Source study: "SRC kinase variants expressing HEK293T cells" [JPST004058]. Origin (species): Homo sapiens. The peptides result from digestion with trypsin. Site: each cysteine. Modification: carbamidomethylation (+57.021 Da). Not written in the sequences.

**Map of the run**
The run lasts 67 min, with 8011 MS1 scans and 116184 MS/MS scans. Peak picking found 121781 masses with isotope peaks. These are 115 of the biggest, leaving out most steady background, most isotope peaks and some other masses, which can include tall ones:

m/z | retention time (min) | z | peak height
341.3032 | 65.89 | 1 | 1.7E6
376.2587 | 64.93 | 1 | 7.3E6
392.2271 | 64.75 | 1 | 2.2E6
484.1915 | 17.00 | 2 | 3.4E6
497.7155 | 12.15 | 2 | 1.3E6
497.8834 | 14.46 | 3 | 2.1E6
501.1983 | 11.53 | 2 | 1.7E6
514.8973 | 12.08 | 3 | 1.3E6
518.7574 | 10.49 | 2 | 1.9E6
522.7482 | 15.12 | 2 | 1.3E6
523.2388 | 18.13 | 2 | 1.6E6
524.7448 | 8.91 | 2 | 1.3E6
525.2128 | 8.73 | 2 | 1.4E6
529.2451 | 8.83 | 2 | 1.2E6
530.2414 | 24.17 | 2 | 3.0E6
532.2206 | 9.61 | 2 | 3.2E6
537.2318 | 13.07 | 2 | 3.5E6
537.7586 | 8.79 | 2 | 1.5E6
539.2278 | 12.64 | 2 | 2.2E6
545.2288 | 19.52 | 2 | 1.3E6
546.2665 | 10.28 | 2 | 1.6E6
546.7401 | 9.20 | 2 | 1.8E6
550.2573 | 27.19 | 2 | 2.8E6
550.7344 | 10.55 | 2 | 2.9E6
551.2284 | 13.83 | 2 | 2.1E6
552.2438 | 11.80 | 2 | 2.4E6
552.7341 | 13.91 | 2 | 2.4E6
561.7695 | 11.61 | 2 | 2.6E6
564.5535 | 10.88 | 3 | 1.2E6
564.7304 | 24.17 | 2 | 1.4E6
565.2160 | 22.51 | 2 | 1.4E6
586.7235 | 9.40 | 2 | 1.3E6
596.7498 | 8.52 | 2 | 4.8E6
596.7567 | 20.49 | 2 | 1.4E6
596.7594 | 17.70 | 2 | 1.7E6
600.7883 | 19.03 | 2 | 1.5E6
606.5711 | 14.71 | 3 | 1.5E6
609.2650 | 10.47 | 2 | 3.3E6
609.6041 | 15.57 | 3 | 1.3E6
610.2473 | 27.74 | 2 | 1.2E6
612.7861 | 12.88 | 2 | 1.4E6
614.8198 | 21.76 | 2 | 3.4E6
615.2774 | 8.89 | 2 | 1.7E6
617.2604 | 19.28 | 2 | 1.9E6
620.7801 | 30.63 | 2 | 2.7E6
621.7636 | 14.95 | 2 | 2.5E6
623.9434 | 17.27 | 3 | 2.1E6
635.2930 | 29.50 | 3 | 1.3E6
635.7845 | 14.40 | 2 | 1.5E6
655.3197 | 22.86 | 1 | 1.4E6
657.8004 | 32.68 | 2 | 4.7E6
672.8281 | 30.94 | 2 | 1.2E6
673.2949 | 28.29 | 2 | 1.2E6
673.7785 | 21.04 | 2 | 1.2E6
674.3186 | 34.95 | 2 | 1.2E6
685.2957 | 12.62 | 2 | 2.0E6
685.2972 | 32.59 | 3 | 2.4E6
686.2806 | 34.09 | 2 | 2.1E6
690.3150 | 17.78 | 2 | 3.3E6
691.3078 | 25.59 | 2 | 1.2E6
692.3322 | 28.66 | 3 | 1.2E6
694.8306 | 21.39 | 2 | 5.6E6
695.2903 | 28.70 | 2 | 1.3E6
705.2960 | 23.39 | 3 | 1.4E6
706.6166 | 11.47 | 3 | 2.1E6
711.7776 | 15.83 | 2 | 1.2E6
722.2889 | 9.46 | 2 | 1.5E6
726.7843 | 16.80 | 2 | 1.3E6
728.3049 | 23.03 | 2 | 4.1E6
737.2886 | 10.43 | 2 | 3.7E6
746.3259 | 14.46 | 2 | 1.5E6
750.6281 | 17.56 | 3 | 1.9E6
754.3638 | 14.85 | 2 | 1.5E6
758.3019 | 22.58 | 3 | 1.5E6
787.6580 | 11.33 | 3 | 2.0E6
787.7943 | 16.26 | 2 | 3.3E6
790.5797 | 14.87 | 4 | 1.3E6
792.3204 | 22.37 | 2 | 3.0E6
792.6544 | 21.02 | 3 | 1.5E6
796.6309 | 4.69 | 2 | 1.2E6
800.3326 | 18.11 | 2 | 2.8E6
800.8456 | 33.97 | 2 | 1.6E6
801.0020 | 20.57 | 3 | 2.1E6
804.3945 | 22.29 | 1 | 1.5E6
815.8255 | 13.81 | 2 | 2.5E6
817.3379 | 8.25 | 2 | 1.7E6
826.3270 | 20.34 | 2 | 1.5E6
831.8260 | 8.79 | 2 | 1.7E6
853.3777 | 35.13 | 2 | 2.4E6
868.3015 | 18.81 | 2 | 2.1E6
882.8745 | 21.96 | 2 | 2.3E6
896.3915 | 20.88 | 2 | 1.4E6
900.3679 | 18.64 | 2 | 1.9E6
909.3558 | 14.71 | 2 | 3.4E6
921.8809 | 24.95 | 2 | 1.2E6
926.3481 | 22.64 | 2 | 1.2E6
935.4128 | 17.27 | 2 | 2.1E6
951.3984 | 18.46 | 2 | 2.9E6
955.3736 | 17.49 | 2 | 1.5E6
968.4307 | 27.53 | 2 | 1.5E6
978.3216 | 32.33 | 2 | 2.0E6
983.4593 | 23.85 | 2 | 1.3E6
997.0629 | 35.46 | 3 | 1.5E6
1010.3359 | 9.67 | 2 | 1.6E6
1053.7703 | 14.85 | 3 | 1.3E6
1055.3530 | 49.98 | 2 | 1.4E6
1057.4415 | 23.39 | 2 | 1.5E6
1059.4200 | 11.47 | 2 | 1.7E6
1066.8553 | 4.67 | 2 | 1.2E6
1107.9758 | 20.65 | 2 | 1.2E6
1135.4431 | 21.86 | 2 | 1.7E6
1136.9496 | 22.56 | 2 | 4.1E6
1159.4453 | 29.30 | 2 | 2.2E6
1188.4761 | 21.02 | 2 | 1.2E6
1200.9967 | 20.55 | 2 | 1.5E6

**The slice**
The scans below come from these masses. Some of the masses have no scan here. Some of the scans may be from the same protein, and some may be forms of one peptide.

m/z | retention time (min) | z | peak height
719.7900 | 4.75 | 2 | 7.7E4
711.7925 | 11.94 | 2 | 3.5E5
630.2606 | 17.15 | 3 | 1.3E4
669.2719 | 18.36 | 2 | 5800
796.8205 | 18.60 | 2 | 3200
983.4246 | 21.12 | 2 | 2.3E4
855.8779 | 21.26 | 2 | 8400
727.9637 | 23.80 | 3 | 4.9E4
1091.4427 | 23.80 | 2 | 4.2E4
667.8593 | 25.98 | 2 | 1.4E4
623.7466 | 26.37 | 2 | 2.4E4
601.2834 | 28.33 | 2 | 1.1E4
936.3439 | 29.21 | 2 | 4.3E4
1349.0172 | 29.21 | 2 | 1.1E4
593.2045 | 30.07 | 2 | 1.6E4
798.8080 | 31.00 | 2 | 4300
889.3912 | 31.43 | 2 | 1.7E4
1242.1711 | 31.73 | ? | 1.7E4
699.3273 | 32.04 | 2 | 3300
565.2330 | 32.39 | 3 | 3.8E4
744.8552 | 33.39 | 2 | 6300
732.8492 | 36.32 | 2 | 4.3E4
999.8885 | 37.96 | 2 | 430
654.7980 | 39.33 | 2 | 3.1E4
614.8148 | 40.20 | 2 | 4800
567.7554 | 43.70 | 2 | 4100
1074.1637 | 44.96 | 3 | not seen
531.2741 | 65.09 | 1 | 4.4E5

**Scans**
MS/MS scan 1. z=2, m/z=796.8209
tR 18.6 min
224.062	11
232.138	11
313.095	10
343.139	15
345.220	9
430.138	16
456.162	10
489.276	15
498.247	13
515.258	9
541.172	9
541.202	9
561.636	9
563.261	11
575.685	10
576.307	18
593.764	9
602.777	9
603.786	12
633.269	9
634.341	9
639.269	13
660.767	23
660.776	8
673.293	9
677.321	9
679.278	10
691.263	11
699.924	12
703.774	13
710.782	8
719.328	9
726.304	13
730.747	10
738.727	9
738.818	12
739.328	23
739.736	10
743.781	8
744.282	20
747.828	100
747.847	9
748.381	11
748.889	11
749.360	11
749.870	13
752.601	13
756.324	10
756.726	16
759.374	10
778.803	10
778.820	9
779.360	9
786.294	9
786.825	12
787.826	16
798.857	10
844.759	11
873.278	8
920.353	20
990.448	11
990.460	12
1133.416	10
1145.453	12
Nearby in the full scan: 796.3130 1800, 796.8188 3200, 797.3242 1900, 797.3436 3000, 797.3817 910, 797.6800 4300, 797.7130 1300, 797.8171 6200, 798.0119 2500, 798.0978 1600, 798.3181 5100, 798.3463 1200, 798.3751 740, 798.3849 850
Peptide candidates:
* WSSSGSGSGS(ph)GSGSLGR (confidence 45%)
* WSSSGSGS(ph)GSGSGSLGR (confidence 35%)
* WSSSGS(ph)GSGSGSGSLGR (confidence 10%)
* WSSSGSGSGSGS(ph)GSLGR (confidence 5%)
Peak assignments under the best match:
y(2) 232.138
b(3)-H2O 343.139
y(3) 345.220
y(5) 489.276
y(6) 576.307
y(16)++ 703.774
precursor-H3PO4++ 747.828
y(9)-H3PO4 759.374
y(12)-H3PO4 990.460
y(13) 1145.453

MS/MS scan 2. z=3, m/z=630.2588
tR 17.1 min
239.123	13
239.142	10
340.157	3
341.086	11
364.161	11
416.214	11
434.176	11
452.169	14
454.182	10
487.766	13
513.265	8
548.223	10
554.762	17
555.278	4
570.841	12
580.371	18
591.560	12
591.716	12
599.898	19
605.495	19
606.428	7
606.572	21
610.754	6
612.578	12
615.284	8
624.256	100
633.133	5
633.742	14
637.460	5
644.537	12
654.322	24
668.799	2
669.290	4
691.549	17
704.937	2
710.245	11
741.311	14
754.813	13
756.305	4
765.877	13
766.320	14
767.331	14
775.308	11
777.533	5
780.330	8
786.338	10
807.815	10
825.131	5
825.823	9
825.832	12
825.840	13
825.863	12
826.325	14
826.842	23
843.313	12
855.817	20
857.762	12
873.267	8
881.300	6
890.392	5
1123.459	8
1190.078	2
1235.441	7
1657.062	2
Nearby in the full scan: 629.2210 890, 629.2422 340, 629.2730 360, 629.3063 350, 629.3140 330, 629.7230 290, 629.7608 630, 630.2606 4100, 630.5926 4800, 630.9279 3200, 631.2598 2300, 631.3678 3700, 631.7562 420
Peptide candidates:
* THTGEKPY(ph)ECLECGK (confidence 55%)
* THTGEKPY(ph)ECIECGK (confidence 5%)
Peak assignments under the best match:
b(3) 340.157
y(3) 364.161
int(TGEK) 416.214
precursor-H2O+++ 624.256
b(6) 654.322
y(6) 766.320
y(12)++ 775.308
y(13)++ 825.832
b(13)++ 843.313
b(9) 1123.459
y(9) 1235.441

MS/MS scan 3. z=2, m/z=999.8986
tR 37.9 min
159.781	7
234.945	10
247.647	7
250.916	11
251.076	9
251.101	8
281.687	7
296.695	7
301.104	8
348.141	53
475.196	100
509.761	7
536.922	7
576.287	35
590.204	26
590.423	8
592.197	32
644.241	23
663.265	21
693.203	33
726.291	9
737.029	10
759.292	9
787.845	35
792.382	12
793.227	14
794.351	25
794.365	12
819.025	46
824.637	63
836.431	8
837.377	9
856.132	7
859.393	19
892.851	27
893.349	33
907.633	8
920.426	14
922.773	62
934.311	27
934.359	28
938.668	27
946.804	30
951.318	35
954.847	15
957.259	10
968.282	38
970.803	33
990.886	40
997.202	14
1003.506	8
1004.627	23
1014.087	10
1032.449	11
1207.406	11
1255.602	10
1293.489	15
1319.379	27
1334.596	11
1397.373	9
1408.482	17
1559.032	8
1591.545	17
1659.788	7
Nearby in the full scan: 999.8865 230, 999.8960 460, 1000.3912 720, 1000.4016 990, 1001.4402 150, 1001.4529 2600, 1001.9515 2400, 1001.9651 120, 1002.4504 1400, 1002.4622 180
Peptide candidates:
* TNMQTMY(ph)EQSEWGWK (confidence 50%)
* TNMQT(ph)MYEQSEWGWK (confidence 40%)
Peak assignments under the best match:
b(4) 475.196
y(4) 576.287
y(6) 792.382
y(7) 920.426
precursor-H2O++ 990.886
y(8)-NH3 1032.449
b(9) 1207.406
b(12)-H2O 1591.545

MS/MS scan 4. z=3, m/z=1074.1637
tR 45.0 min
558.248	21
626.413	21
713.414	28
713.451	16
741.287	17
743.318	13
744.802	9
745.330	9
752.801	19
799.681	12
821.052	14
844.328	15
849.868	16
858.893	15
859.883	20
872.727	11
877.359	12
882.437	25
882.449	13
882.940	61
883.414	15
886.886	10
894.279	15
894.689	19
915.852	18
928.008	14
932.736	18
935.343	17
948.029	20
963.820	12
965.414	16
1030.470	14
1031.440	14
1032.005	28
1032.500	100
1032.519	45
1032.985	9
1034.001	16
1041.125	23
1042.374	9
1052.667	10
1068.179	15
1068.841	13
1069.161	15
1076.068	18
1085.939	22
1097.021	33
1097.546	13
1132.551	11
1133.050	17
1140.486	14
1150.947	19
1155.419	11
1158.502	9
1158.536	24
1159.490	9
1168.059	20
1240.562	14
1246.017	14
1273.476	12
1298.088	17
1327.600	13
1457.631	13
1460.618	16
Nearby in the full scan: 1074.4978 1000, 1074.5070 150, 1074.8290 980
Peptide candidates:
* EEEGLANGSAAEPAMPNTY(ph)GVEPLPQEVLK (confidence 55%)
* EEEGLANGSAAEPAMPNT(ph)YGVEPLPQEVLK (confidence 5%)
Peak assignments under the best match:
b(5) 558.248
y(6) 713.414
b(7) 743.318
y(15)++ 882.437
y(18)++ 1032.005
precursor-H2O+++ 1068.179
b(12)-H2O 1140.486
b(12) 1158.502
y(21)-H2O++ 1158.536
b(15) 1457.631

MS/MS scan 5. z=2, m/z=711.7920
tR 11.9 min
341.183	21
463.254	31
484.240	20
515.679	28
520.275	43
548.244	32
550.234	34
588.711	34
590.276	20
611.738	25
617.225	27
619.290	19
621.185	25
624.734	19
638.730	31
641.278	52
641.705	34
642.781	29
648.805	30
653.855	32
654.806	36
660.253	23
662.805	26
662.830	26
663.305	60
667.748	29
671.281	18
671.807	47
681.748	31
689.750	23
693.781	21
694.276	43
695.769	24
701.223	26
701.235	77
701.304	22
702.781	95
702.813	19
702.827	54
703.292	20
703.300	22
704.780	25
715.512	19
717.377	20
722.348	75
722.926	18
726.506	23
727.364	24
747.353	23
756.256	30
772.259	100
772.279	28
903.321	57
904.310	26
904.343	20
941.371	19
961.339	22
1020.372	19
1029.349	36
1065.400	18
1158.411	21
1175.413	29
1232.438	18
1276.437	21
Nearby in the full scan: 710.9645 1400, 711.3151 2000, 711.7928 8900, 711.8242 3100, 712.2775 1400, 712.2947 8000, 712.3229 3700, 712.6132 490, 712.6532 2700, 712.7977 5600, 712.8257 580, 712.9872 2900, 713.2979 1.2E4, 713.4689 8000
Peptide candidates:
* ARDY(ph)DAMGSQTK (confidence 99%)
Peak assignments:
y(4) 463.254
b(9)-NH3++ 515.679
y(5) 520.275
b(11)++ 638.730
precursor-H3PO4++ 662.805
y(11)-NH3++ 667.748
b(5) 701.235
precursor-H2O++ 702.781
y(7) 722.348
b(6) 772.259
b(7) 903.321
b(9)-H2O 1029.349
b(10)-NH3 1158.411
b(10) 1175.413

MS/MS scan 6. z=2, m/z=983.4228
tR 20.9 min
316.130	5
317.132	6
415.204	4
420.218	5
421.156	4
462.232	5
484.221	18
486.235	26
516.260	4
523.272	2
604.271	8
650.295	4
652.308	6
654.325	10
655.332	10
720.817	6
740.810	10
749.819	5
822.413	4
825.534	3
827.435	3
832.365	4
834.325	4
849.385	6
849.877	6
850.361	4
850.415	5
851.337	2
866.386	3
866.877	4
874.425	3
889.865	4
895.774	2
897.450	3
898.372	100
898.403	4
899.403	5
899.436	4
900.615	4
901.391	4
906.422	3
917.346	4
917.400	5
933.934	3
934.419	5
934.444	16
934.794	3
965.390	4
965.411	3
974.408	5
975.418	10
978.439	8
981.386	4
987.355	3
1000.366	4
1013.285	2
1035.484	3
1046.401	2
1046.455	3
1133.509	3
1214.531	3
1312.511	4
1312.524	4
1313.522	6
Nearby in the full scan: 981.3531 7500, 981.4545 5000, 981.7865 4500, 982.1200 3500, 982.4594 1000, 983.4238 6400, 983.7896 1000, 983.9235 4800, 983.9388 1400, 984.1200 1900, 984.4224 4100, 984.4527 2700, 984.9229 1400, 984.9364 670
Peptide candidates:
* AVPM(ox)APAPAS(ph)PGSSNDSSAR (confidence 45%)
* AVPM(ox)APAPASPGSS(ph)NDSSAR (confidence 20%)
* AVPM(ox)APAPASPGS(ph)SNDSSAR (confidence 15%)
Peak assignments under the best match:
int(PM(ox)A) 316.130
b(4) 415.204
y(4) 420.218
int(PM(ox)APA) 484.221
b(5) 486.235
b(7) 654.325
y(15)++ 740.810
b(9) 822.413
y(18)-H3PO4++ 849.385
y(18)++ 898.372
precursor-H2O++ 974.408
y(13)-H3PO4 1214.531
y(13) 1312.511
y(13) isotope 1313.522

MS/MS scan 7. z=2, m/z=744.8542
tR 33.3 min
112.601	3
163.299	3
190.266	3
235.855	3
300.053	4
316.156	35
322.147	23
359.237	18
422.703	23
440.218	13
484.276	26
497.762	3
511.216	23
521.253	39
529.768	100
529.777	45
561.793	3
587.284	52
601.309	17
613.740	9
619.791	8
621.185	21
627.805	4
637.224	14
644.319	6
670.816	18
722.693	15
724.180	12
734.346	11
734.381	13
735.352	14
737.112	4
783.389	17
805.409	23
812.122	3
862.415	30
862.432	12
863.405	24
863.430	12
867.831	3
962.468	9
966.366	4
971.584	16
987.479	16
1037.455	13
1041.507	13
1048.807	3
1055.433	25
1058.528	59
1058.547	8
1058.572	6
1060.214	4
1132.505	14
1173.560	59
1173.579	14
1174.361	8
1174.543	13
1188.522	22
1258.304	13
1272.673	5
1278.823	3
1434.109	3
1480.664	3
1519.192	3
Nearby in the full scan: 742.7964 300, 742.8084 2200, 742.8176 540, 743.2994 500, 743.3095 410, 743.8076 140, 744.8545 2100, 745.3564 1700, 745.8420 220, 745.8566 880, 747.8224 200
Peptide candidates:
* DTVDPVQDEMLAR (confidence 90%)
Peak assignments:
b(3) 316.156
y(3) 359.237
y(7)-H2O++ 422.703
y(9)-NH3++ 521.253
y(9)++ 529.768
y(10)++ 587.284
y(5)-H2O 601.309
y(11)-H2O++ 627.805
y(6) 734.346
y(7) 862.415
y(9)-NH3 1041.507
y(9) 1058.528
y(10) 1173.560

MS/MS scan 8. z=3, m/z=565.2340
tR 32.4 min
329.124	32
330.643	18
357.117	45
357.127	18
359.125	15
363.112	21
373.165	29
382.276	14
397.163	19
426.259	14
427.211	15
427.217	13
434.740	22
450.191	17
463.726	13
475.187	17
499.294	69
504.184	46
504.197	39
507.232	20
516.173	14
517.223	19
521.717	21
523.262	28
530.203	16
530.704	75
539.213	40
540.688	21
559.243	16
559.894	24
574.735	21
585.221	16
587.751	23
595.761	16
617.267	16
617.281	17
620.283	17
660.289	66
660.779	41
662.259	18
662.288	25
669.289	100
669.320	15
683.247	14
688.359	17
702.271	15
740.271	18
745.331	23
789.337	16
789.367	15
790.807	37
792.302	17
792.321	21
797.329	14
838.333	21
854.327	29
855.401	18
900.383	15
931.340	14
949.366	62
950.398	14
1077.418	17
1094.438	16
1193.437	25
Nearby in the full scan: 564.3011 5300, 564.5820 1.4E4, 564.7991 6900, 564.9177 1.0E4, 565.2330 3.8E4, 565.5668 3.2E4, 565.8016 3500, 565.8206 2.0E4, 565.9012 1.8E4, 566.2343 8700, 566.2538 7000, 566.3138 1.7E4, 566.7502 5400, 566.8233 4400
Peptide candidates:
* LY(ph)FLQCETCHSR (confidence 99%)
Peak assignments:
a(2) 329.124
y(5)++ 330.643
b(2) 357.117
y(7)++ 475.187
b(3) 504.184
y(8)-H2O++ 530.203
y(8)-NH3++ 530.704
y(8)++ 539.213
y(4) 559.243
y(9)++ 595.761
b(4) 617.267
y(5) 660.289
y(10)-NH3++ 660.779
y(10)++ 669.289
b(5) 745.331
y(6) 789.337
y(11)++ 790.807
y(7)-H2O 931.340
y(7) 949.366
y(8) 1077.418

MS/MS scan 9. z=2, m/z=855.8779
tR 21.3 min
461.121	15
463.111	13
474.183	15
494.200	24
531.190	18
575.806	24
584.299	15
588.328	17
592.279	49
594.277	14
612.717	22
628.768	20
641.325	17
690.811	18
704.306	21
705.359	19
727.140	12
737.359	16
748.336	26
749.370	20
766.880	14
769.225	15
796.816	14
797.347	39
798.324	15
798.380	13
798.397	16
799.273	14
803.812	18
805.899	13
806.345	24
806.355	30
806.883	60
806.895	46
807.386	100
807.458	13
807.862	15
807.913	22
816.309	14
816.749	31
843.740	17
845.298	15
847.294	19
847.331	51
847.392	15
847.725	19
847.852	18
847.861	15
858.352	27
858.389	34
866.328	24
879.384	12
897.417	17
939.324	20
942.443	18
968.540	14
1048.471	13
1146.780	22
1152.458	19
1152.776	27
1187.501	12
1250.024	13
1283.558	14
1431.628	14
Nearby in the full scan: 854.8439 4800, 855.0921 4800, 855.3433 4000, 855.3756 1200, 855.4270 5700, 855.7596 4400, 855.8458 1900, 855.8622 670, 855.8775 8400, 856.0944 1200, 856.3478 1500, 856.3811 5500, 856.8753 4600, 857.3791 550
Peptide candidates:
* DLLDNQS(ph)QEEQRR (confidence 65%)
Peak assignments:
y(4) 588.328
y(12)-H3PO4++ 749.370
precursor-H3PO4++ 806.883
precursor-H3PO4++ isotope 807.386
b(7) 866.328

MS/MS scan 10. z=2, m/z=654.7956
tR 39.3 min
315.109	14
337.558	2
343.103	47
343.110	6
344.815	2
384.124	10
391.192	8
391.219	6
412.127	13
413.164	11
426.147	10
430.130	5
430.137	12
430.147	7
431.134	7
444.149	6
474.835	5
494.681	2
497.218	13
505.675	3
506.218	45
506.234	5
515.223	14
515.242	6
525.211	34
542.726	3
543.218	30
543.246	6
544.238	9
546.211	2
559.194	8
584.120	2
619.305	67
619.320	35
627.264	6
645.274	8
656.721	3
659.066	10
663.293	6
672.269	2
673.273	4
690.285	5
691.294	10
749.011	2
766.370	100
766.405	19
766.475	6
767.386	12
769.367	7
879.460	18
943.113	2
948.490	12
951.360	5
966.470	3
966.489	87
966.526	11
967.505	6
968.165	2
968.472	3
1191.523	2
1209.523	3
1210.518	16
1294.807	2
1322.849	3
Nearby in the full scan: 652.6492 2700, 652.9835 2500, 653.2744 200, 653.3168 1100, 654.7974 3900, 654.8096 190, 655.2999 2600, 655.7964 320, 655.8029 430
Peptide candidates:
* VY(ph)SLFLDESR (confidence 99%)
Peak assignments:
a(2) 315.109
b(2) 343.103
y(3) 391.192
b(3)-H2O 412.127
b(3) 430.137
int(Y(ph)SL) 444.149
y(4) 506.218
a(4) 515.223
b(4)-H2O 525.211
b(4) 543.218
y(5) 619.305
b(5)-H2O 672.269
b(5) 690.285
y(6) 766.370
y(7) 879.460
y(8)-H2O 948.490
y(8) 966.489
y(9)-H2O 1191.523
y(9) 1209.523

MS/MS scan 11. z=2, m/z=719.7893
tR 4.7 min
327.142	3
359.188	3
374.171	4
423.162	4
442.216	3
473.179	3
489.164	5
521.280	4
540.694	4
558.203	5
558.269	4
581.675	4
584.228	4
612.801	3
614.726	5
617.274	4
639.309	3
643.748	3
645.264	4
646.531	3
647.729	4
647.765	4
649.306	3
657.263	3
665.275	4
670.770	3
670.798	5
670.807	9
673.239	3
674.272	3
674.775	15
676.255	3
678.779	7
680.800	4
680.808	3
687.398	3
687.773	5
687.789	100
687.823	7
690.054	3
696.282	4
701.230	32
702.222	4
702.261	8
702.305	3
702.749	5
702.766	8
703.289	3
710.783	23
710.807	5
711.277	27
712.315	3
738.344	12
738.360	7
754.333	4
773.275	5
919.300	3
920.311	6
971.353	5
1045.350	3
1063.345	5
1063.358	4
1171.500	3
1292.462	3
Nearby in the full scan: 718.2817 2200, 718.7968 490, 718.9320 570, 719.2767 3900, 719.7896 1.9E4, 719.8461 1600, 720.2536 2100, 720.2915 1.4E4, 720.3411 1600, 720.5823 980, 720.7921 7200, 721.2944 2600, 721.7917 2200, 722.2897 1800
Relative to scan 5, the neutral mass is about 15.99 Da heavier. The peaks in common include scan 5's b(5). Shifted by that mass: scan 5's b(7) to 919.300, y(7) to 738.344.
Peptide candidates:
* ARDY(ph)DAM(ox)GSQTK (confidence 90%)
Peak assignments:
y(3)-NH3 359.188
precursor-H3PO4++ 670.798
a(5) 673.239
precursor-CH4SO++ 687.789
b(5) 701.230
precursor-H2O++ 710.783
precursor-NH3++ 711.277
y(7) 738.344
b(7) 919.300
b(9)-H2O 1045.350
b(9) 1063.358
b(11) 1292.462

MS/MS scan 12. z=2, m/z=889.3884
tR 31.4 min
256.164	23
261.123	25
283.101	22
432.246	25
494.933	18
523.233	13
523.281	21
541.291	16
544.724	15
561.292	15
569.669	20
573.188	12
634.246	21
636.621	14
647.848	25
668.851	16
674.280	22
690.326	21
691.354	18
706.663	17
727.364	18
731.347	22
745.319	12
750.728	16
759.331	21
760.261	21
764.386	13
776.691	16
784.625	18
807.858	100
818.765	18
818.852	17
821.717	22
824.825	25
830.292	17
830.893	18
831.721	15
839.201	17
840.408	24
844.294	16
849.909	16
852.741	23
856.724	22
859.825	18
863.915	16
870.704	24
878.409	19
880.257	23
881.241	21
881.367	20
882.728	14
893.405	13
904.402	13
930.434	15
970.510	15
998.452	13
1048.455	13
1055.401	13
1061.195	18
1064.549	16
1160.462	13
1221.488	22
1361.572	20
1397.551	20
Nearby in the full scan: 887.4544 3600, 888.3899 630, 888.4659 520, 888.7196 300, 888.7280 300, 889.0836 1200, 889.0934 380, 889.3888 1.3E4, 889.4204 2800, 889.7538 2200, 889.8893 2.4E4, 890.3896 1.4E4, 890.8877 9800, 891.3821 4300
Peptide candidates:
* YPGVSNY(ph)QVEEDIGK (confidence 85%)
* YPGVS(ph)NYQVEEDIGK (confidence 5%)
Peak assignments under the best match:
b(2) 261.123
y(4) 432.246
y(5) 561.292
y(6) 690.326
y(13)++ 759.331
y(14)++ 807.858
precursor-H3PO4++ 840.408
b(7)-NH3 844.294
y(11) 1361.572

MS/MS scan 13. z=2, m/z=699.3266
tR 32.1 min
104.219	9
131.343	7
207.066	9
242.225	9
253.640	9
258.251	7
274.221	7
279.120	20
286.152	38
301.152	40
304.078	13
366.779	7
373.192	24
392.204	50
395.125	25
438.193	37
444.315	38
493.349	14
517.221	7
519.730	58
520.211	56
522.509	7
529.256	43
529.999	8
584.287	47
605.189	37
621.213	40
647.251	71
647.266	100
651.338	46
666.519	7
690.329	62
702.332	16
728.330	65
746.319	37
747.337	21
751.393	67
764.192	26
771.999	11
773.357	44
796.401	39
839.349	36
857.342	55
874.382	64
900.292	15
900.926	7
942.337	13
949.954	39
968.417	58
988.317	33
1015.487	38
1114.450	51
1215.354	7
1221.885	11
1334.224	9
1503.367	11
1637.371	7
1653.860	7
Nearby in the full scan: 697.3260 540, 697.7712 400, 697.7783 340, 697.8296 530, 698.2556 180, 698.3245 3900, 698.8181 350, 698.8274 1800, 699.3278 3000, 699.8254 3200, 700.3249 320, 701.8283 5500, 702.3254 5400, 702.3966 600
Peptide candidates:
* (pyro)-QLVAEQVTY(ph)QR (confidence 85%)
Peak assignments:
y(2)-NH3 286.152
y(4) 647.251
precursor-H2O++ 690.329
y(5) 746.319
b(7) 751.393
y(6)-NH3 857.342
y(6) 874.382

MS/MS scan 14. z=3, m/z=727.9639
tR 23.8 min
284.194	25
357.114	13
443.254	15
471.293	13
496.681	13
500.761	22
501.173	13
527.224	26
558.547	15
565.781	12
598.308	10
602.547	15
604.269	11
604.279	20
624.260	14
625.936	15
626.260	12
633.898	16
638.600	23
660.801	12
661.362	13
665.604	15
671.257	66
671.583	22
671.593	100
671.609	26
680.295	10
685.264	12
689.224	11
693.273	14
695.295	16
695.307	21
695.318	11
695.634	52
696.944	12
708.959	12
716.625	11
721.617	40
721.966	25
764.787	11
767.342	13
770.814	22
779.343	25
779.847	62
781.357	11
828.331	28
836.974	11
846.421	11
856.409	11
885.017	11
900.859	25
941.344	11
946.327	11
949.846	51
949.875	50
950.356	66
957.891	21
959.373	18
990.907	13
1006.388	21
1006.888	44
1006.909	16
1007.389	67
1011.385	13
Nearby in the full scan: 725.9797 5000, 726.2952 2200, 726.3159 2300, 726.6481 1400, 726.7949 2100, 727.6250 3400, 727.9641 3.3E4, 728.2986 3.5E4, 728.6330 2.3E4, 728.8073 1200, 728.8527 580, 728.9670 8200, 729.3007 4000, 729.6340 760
Peptide candidates:
* GLLY(ph)DS(ph)DEEDEERPARK (confidence 90%)
Peak assignments:
b(3) 284.194
y(7)++ 443.254
y(8)++ 500.761
b(4) 527.224
y(15)+++ 671.257
y(15)+++ isotope 671.593
precursor-H3PO4+++ 695.307
y(16)+++ 708.959
precursor-H2O+++ 721.966
y(12)++ 770.814
y(13)-H3PO4++ 779.343
y(13)++ 828.331
y(14)-H3PO4++ 900.859
y(14)-NH3++ 941.344
y(14)++ 949.846
y(14)++ isotope 950.356
y(15)++ 1006.388
y(15)++ isotope 1006.888
y(15)++ 2nd isotope 1007.389

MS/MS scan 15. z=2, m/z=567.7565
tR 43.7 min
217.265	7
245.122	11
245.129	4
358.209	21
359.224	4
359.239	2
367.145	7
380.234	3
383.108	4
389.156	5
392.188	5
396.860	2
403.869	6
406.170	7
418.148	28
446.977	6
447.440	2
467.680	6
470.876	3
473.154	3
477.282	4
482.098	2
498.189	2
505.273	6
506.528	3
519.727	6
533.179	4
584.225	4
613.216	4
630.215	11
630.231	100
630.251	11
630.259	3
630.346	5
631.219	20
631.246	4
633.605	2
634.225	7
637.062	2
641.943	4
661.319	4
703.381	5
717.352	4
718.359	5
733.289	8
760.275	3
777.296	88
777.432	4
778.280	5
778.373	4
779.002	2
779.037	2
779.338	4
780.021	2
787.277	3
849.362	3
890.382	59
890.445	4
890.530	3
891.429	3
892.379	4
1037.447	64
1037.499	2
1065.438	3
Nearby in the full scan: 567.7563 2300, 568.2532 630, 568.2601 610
Peptide candidates:
* PFLFPDY(ph)R (confidence 99%)
Peak assignments:
b(2) 245.129
b(3) 358.209
y(5)++ 389.156
y(2) 418.148
a(4) 477.282
b(4) 505.273
y(3) 533.179
y(4) 630.231
b(6) 717.352
y(5)-NH3 760.275
y(5) 777.296
y(6) 890.382
y(7) 1037.447

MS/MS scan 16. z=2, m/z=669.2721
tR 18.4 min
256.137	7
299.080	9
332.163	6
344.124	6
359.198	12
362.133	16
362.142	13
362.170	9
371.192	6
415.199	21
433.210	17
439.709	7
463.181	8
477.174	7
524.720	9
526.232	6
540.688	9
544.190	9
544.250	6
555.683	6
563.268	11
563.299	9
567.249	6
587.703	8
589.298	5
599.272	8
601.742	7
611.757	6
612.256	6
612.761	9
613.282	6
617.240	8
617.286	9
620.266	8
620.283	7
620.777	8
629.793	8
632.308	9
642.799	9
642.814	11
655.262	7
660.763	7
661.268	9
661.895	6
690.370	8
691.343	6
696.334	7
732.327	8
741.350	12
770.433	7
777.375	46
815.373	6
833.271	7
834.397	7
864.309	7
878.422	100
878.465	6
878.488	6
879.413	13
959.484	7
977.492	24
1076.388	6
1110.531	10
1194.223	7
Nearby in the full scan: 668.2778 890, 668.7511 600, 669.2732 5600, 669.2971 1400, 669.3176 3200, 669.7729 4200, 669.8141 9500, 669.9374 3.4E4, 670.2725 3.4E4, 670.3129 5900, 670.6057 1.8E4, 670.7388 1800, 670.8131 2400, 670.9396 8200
Peptide candidates:
* DRANCPFY(ph)SK (confidence 80%)
* DRANCPFYS(ph)K (confidence 10%)
Peak assignments under the best match:
y(3) 477.174
b(8)-NH3++ 544.190
b(9)-NH3++ 587.703
y(9)++ 611.757
y(9)++ isotope 612.256
y(9)++ 2nd isotope 612.761
b(5) 617.240
precursor-H3PO4++ 620.283
precursor-NH3++ 660.763
precursor-NH3++ isotope 661.268
y(6)-NH3 864.309
Likely co-fragmented peptide: ETMVTSTTEPSR, 2+, precursor 669.81. Ions: y(5) 589.298, y(7) 777.375, y(8) 878.422, y(9) 977.492

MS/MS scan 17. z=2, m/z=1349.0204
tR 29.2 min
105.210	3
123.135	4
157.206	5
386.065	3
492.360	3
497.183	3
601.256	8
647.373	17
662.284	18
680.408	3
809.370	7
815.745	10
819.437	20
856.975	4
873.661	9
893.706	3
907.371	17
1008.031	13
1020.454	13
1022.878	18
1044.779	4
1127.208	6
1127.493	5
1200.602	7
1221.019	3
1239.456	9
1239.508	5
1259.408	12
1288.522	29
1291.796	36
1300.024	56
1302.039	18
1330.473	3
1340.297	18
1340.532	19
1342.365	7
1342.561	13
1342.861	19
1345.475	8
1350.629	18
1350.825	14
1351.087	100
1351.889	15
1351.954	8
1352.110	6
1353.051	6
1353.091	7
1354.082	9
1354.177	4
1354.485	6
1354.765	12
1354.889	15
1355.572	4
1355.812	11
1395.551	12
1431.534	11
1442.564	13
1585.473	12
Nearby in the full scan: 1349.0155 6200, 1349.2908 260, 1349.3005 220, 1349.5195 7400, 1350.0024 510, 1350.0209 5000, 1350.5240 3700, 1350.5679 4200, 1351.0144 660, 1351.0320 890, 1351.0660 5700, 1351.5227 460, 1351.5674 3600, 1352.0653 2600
Peptide candidates:
* FGESEEVEMEVES(ph)DEEDDKQEK (confidence 60%)
Peak assignments:
b(8) 907.371
y(8) 1020.454
precursor-H3PO4++ 1300.024
b(12) 1395.551
y(11) 1431.534

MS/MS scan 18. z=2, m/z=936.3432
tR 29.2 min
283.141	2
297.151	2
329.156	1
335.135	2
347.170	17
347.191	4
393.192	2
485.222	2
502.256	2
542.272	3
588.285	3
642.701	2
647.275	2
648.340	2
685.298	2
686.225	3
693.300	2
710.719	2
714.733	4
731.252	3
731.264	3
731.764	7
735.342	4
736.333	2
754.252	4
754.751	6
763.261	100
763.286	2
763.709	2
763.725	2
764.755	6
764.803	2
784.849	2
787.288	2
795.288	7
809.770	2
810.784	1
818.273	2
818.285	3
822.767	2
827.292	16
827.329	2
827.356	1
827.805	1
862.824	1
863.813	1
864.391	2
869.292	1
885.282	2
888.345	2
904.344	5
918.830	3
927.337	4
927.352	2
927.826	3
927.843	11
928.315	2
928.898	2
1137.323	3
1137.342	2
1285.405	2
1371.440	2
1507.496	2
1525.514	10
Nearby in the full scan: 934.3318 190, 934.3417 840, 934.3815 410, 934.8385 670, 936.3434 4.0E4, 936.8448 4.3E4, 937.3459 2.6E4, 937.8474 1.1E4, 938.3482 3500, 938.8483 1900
Peptide candidates:
* FAQPGSFEY(ph)EY(ph)AM(ox)R (confidence 99%)
Peak assignments:
int(QPG) 283.141
b(3)-H2O 329.156
b(3) 347.170
y(3) 393.192
b(6) 588.285
y(8)++ 642.701
y(9)++ 686.225
y(10)++ 714.733
y(11)-CH4SO++ 731.264
b(7) 735.342
y(11)-H2O++ 754.252
y(11)-NH3++ 754.751
y(11)++ 763.261
y(12)-CH4SO++ 795.288
y(12)-H2O++ 818.285
y(12)++ 827.292
b(8) 864.391
precursor-CH4SO++ 904.344
precursor-H2O++ 927.337
precursor-NH3++ 927.826
y(7) 1137.342
y(9) 1371.440
y(11)-H2O 1507.496
y(11) 1525.514

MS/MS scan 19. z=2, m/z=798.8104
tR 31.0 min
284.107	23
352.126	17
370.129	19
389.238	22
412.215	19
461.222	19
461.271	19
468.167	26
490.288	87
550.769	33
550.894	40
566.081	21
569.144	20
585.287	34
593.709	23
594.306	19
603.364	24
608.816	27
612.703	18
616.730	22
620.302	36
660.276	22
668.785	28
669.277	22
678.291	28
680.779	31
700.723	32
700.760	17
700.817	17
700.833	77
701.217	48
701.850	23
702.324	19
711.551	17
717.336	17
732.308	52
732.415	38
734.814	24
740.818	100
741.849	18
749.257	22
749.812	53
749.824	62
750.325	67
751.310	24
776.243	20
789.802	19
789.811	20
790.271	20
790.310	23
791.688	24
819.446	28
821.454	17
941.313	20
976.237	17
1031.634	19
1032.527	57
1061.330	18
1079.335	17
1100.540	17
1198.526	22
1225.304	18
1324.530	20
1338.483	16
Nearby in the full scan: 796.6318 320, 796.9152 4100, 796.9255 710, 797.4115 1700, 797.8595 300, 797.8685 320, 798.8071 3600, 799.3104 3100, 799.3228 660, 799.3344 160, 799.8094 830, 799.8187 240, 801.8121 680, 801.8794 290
Peptide candidates:
* S(ph)GSSS(ph)PDSEITELK (confidence 50%)
* SGSS(ph)S(ph)PDSEITELK (confidence 25%)
* SGS(ph)SS(ph)PDSEITELK (confidence 15%)
Peak assignments under the best match:
y(3) 389.238
y(4) 490.288
y(10)-H3PO4++ 550.769
b(5) 566.081
y(5) 603.364
y(12)-NH3++ 678.291
y(6) 732.415
precursor-H3PO4++ 749.824
precursor-H3PO4++ isotope 750.325
precursor-H2O++ 789.802
precursor-H2O++ isotope 790.310
y(7) 819.446
b(9)-H2O 976.237
y(10)-H3PO4 1100.540
y(10) 1198.526

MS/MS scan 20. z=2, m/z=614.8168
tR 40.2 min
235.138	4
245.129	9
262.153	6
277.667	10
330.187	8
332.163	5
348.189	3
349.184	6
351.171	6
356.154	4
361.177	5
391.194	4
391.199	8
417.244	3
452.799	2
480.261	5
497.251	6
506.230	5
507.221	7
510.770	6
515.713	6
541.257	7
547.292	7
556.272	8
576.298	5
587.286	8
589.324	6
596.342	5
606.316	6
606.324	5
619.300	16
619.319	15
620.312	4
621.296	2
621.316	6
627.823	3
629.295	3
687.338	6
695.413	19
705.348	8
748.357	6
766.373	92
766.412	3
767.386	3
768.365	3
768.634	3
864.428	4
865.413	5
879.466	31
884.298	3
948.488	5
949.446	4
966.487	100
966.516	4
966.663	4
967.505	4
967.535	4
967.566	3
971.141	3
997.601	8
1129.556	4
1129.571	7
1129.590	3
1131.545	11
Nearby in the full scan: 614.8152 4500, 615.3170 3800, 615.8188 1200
Compared with scan 10, the neutral mass is about 79.96 Da lighter. The peaks in common include scan 10's y(3), y(4), y(5), y(6), y(7) and y(8). Moved by the same mass: scan 10's y(9) to 1129.556.
Peptide candidates:
* VYSLFLDESR (confidence 99%)
Peak assignments:
b(2)-H2O 245.129
y(2) 262.153
b(3)-H2O 332.163
y(3) 391.194
y(4) 506.230
y(9)-H2O++ 556.272
y(5) 619.300
y(6)-H2O 748.357
y(6) 766.373
y(7) 879.466
y(8)-H2O 948.488
y(8)-NH3 949.446
y(8) 966.487
y(9) 1129.556

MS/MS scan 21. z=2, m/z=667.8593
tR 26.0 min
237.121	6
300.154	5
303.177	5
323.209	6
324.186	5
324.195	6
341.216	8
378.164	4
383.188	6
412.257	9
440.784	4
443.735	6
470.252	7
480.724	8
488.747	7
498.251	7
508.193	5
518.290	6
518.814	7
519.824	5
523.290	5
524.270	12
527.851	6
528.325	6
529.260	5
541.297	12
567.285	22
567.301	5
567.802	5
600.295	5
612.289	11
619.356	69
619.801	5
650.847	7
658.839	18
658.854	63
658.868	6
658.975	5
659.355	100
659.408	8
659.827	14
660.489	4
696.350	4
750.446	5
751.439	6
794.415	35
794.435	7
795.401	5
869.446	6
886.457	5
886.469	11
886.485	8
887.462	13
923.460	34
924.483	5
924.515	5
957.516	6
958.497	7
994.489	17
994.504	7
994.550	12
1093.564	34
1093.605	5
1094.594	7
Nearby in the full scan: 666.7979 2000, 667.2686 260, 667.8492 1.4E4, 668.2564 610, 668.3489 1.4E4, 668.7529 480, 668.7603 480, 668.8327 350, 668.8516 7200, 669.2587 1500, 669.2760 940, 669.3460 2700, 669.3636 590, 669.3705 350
Peptide candidates:
* QLVAEQVTYQR (confidence 99%)
Peak assignments:
int(VAE) 300.154
y(2) 303.177
b(3)-H2O 323.209
b(3)-NH3 324.195
b(3) 341.216
b(4) 412.257
y(8)-H2O++ 488.747
b(5)-H2O 523.290
b(5)-NH3 524.270
b(5) 541.297
y(4) 567.285
precursor-H2O++ 658.854
precursor-NH3++ 659.355
y(6) 794.415
y(7) 923.460
y(8) 994.489
y(9) 1093.564

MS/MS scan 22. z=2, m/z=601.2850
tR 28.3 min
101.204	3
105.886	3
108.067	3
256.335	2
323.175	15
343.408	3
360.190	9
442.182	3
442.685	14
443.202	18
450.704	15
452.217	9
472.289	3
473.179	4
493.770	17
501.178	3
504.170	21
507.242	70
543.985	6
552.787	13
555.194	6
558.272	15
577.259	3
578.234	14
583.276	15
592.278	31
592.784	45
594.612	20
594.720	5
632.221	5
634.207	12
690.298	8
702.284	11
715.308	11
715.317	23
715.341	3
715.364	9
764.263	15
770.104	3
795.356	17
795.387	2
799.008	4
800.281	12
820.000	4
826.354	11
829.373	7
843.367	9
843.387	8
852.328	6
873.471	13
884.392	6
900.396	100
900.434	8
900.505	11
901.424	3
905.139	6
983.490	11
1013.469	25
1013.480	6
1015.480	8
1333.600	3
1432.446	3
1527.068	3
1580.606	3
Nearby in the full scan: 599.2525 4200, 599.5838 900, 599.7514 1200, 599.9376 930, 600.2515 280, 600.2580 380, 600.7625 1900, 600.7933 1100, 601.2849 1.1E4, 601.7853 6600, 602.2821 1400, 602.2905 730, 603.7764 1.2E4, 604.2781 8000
Peptide candidates:
* STLGQY(ph)SPLR (confidence 99%)
Peak assignments:
y(7)-NH3++ 442.182
y(7)++ 450.704
y(4) 472.289
y(8)++ 507.242
precursor-H2O++ 592.278
precursor-H2O++ isotope 592.784
y(5) 715.317
b(7)-NH3 800.281
y(6)-NH3 826.354
y(6) 843.367
y(7) 900.396
y(8) 1013.480

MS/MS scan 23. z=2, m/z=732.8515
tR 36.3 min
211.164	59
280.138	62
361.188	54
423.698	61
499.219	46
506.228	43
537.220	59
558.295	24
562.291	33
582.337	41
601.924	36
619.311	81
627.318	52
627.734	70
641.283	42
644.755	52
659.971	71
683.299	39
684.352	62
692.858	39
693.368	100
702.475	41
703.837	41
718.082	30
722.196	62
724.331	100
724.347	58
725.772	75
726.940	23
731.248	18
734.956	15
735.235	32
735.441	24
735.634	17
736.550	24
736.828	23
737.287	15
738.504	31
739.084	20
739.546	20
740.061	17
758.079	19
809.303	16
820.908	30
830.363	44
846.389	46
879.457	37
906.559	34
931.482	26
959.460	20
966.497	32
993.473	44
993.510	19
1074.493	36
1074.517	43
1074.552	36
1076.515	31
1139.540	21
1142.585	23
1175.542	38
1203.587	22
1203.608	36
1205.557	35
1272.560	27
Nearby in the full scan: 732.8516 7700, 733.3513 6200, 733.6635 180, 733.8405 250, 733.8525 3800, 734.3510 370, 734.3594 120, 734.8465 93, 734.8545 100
Compared with scan 10, this peptide measures about 156.11 Da heavier. Recurring here: that scan's y(4), y(5), y(7) and y(8). Shifted by that mass: that scan's b(5) to 846.389 (b(6) here).
Peptide candidates:
* RVY(ph)SLFLDESR (confidence 90%)
* RVYS(ph)LFLDESR (confidence 10%)
Peak assignments under the best match:
b(6)++ 423.698
y(4) 506.228
y(5) 619.311
precursor-NH3++ 724.331
b(6) 846.389
y(7) 879.457
a(7) 931.482
b(7) 959.460
y(8) 966.497
b(8) 1074.493
b(10)-H2O 1272.560

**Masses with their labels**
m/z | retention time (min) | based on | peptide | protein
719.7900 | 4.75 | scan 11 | ARDY(ph)DAM(ox)GSQTK | RUVBL2
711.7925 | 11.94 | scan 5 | ARDY(ph)DAMGSQTK | RUVBL2
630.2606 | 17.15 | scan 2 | THTGEKPY(ph)ECLECGK (uncertain) | ZNF629 (or a close relative), if the peptide is right
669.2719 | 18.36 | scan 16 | DRANCPFY(ph)SK (site uncertain) | ZRSR2 (or a close relative)
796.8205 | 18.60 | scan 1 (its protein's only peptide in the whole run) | WSSSGSGSGS(ph)GSGSLGR (site uncertain) | ZDHHC18 (rests on one peptide)
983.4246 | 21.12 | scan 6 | AVPM(ox)APAPAS(ph)PGSSNDSSAR (site uncertain) | MAP1S
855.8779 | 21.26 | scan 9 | DLLDNQS(ph)QEEQRR (uncertain) | EIF4G3, if the peptide is right
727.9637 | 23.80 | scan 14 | GLLY(ph)DS(ph)DEEDEERPARK | MCM2
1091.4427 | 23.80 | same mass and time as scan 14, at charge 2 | GLLY(ph)DS(ph)DEEDEERPARK | MCM2
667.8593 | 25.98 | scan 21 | QLVAEQVTYQR | MCM2
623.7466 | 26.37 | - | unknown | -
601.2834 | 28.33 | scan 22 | STLGQY(ph)SPLR | CFAP97
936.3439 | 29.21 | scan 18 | FAQPGSFEY(ph)EY(ph)AM(ox)R | NONO
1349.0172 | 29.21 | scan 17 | FGESEEVEMEVES(ph)DEEDDKQEK (uncertain) | SF3A1, if the peptide is right
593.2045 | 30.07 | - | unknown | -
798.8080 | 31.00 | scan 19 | S(ph)GSSS(ph)PDSEITELK (site uncertain) | CTPS1
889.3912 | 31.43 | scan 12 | YPGVSNY(ph)QVEEDIGK (site uncertain) | NAE1
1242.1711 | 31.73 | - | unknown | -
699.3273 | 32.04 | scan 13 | (pyro)-QLVAEQVTY(ph)QR | MCM2
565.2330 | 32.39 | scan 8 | LY(ph)FLQCETCHSR | EIF2S2
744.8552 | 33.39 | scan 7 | DTVDPVQDEMLAR | MCM2
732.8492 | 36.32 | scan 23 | RVY(ph)SLFLDESR (site uncertain) | RUVBL2
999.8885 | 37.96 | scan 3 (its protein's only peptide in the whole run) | TNMQTMY(ph)EQSEWGWK (site uncertain) | NAA40 (rests on one peptide)
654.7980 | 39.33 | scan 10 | VY(ph)SLFLDESR | RUVBL2
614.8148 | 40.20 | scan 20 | VYSLFLDESR | RUVBL2
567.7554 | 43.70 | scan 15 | PFLFPDY(ph)R | ZNF629
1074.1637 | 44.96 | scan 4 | EEEGLANGSAAEPAMPNTY(ph)GVEPLPQEVLK (uncertain) | MCM2, if the peptide is right
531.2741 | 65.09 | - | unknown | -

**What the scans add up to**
- Scans 5, 10, 11, 20 and 23: 3 peptides of RuvB-like 2 (RUVBL2, Q9Y230). These scans cover residues 212-223 and 428-438 of its 463 residues.
- Scans 7, 13, 14 and 21: 3 peptides of DNA replication licensing factor MCM2 (MCM2, P49736). These scans cover residues 134-150, 665-677 and 838-848 of its 904 residues. Scan 4 may belong here too.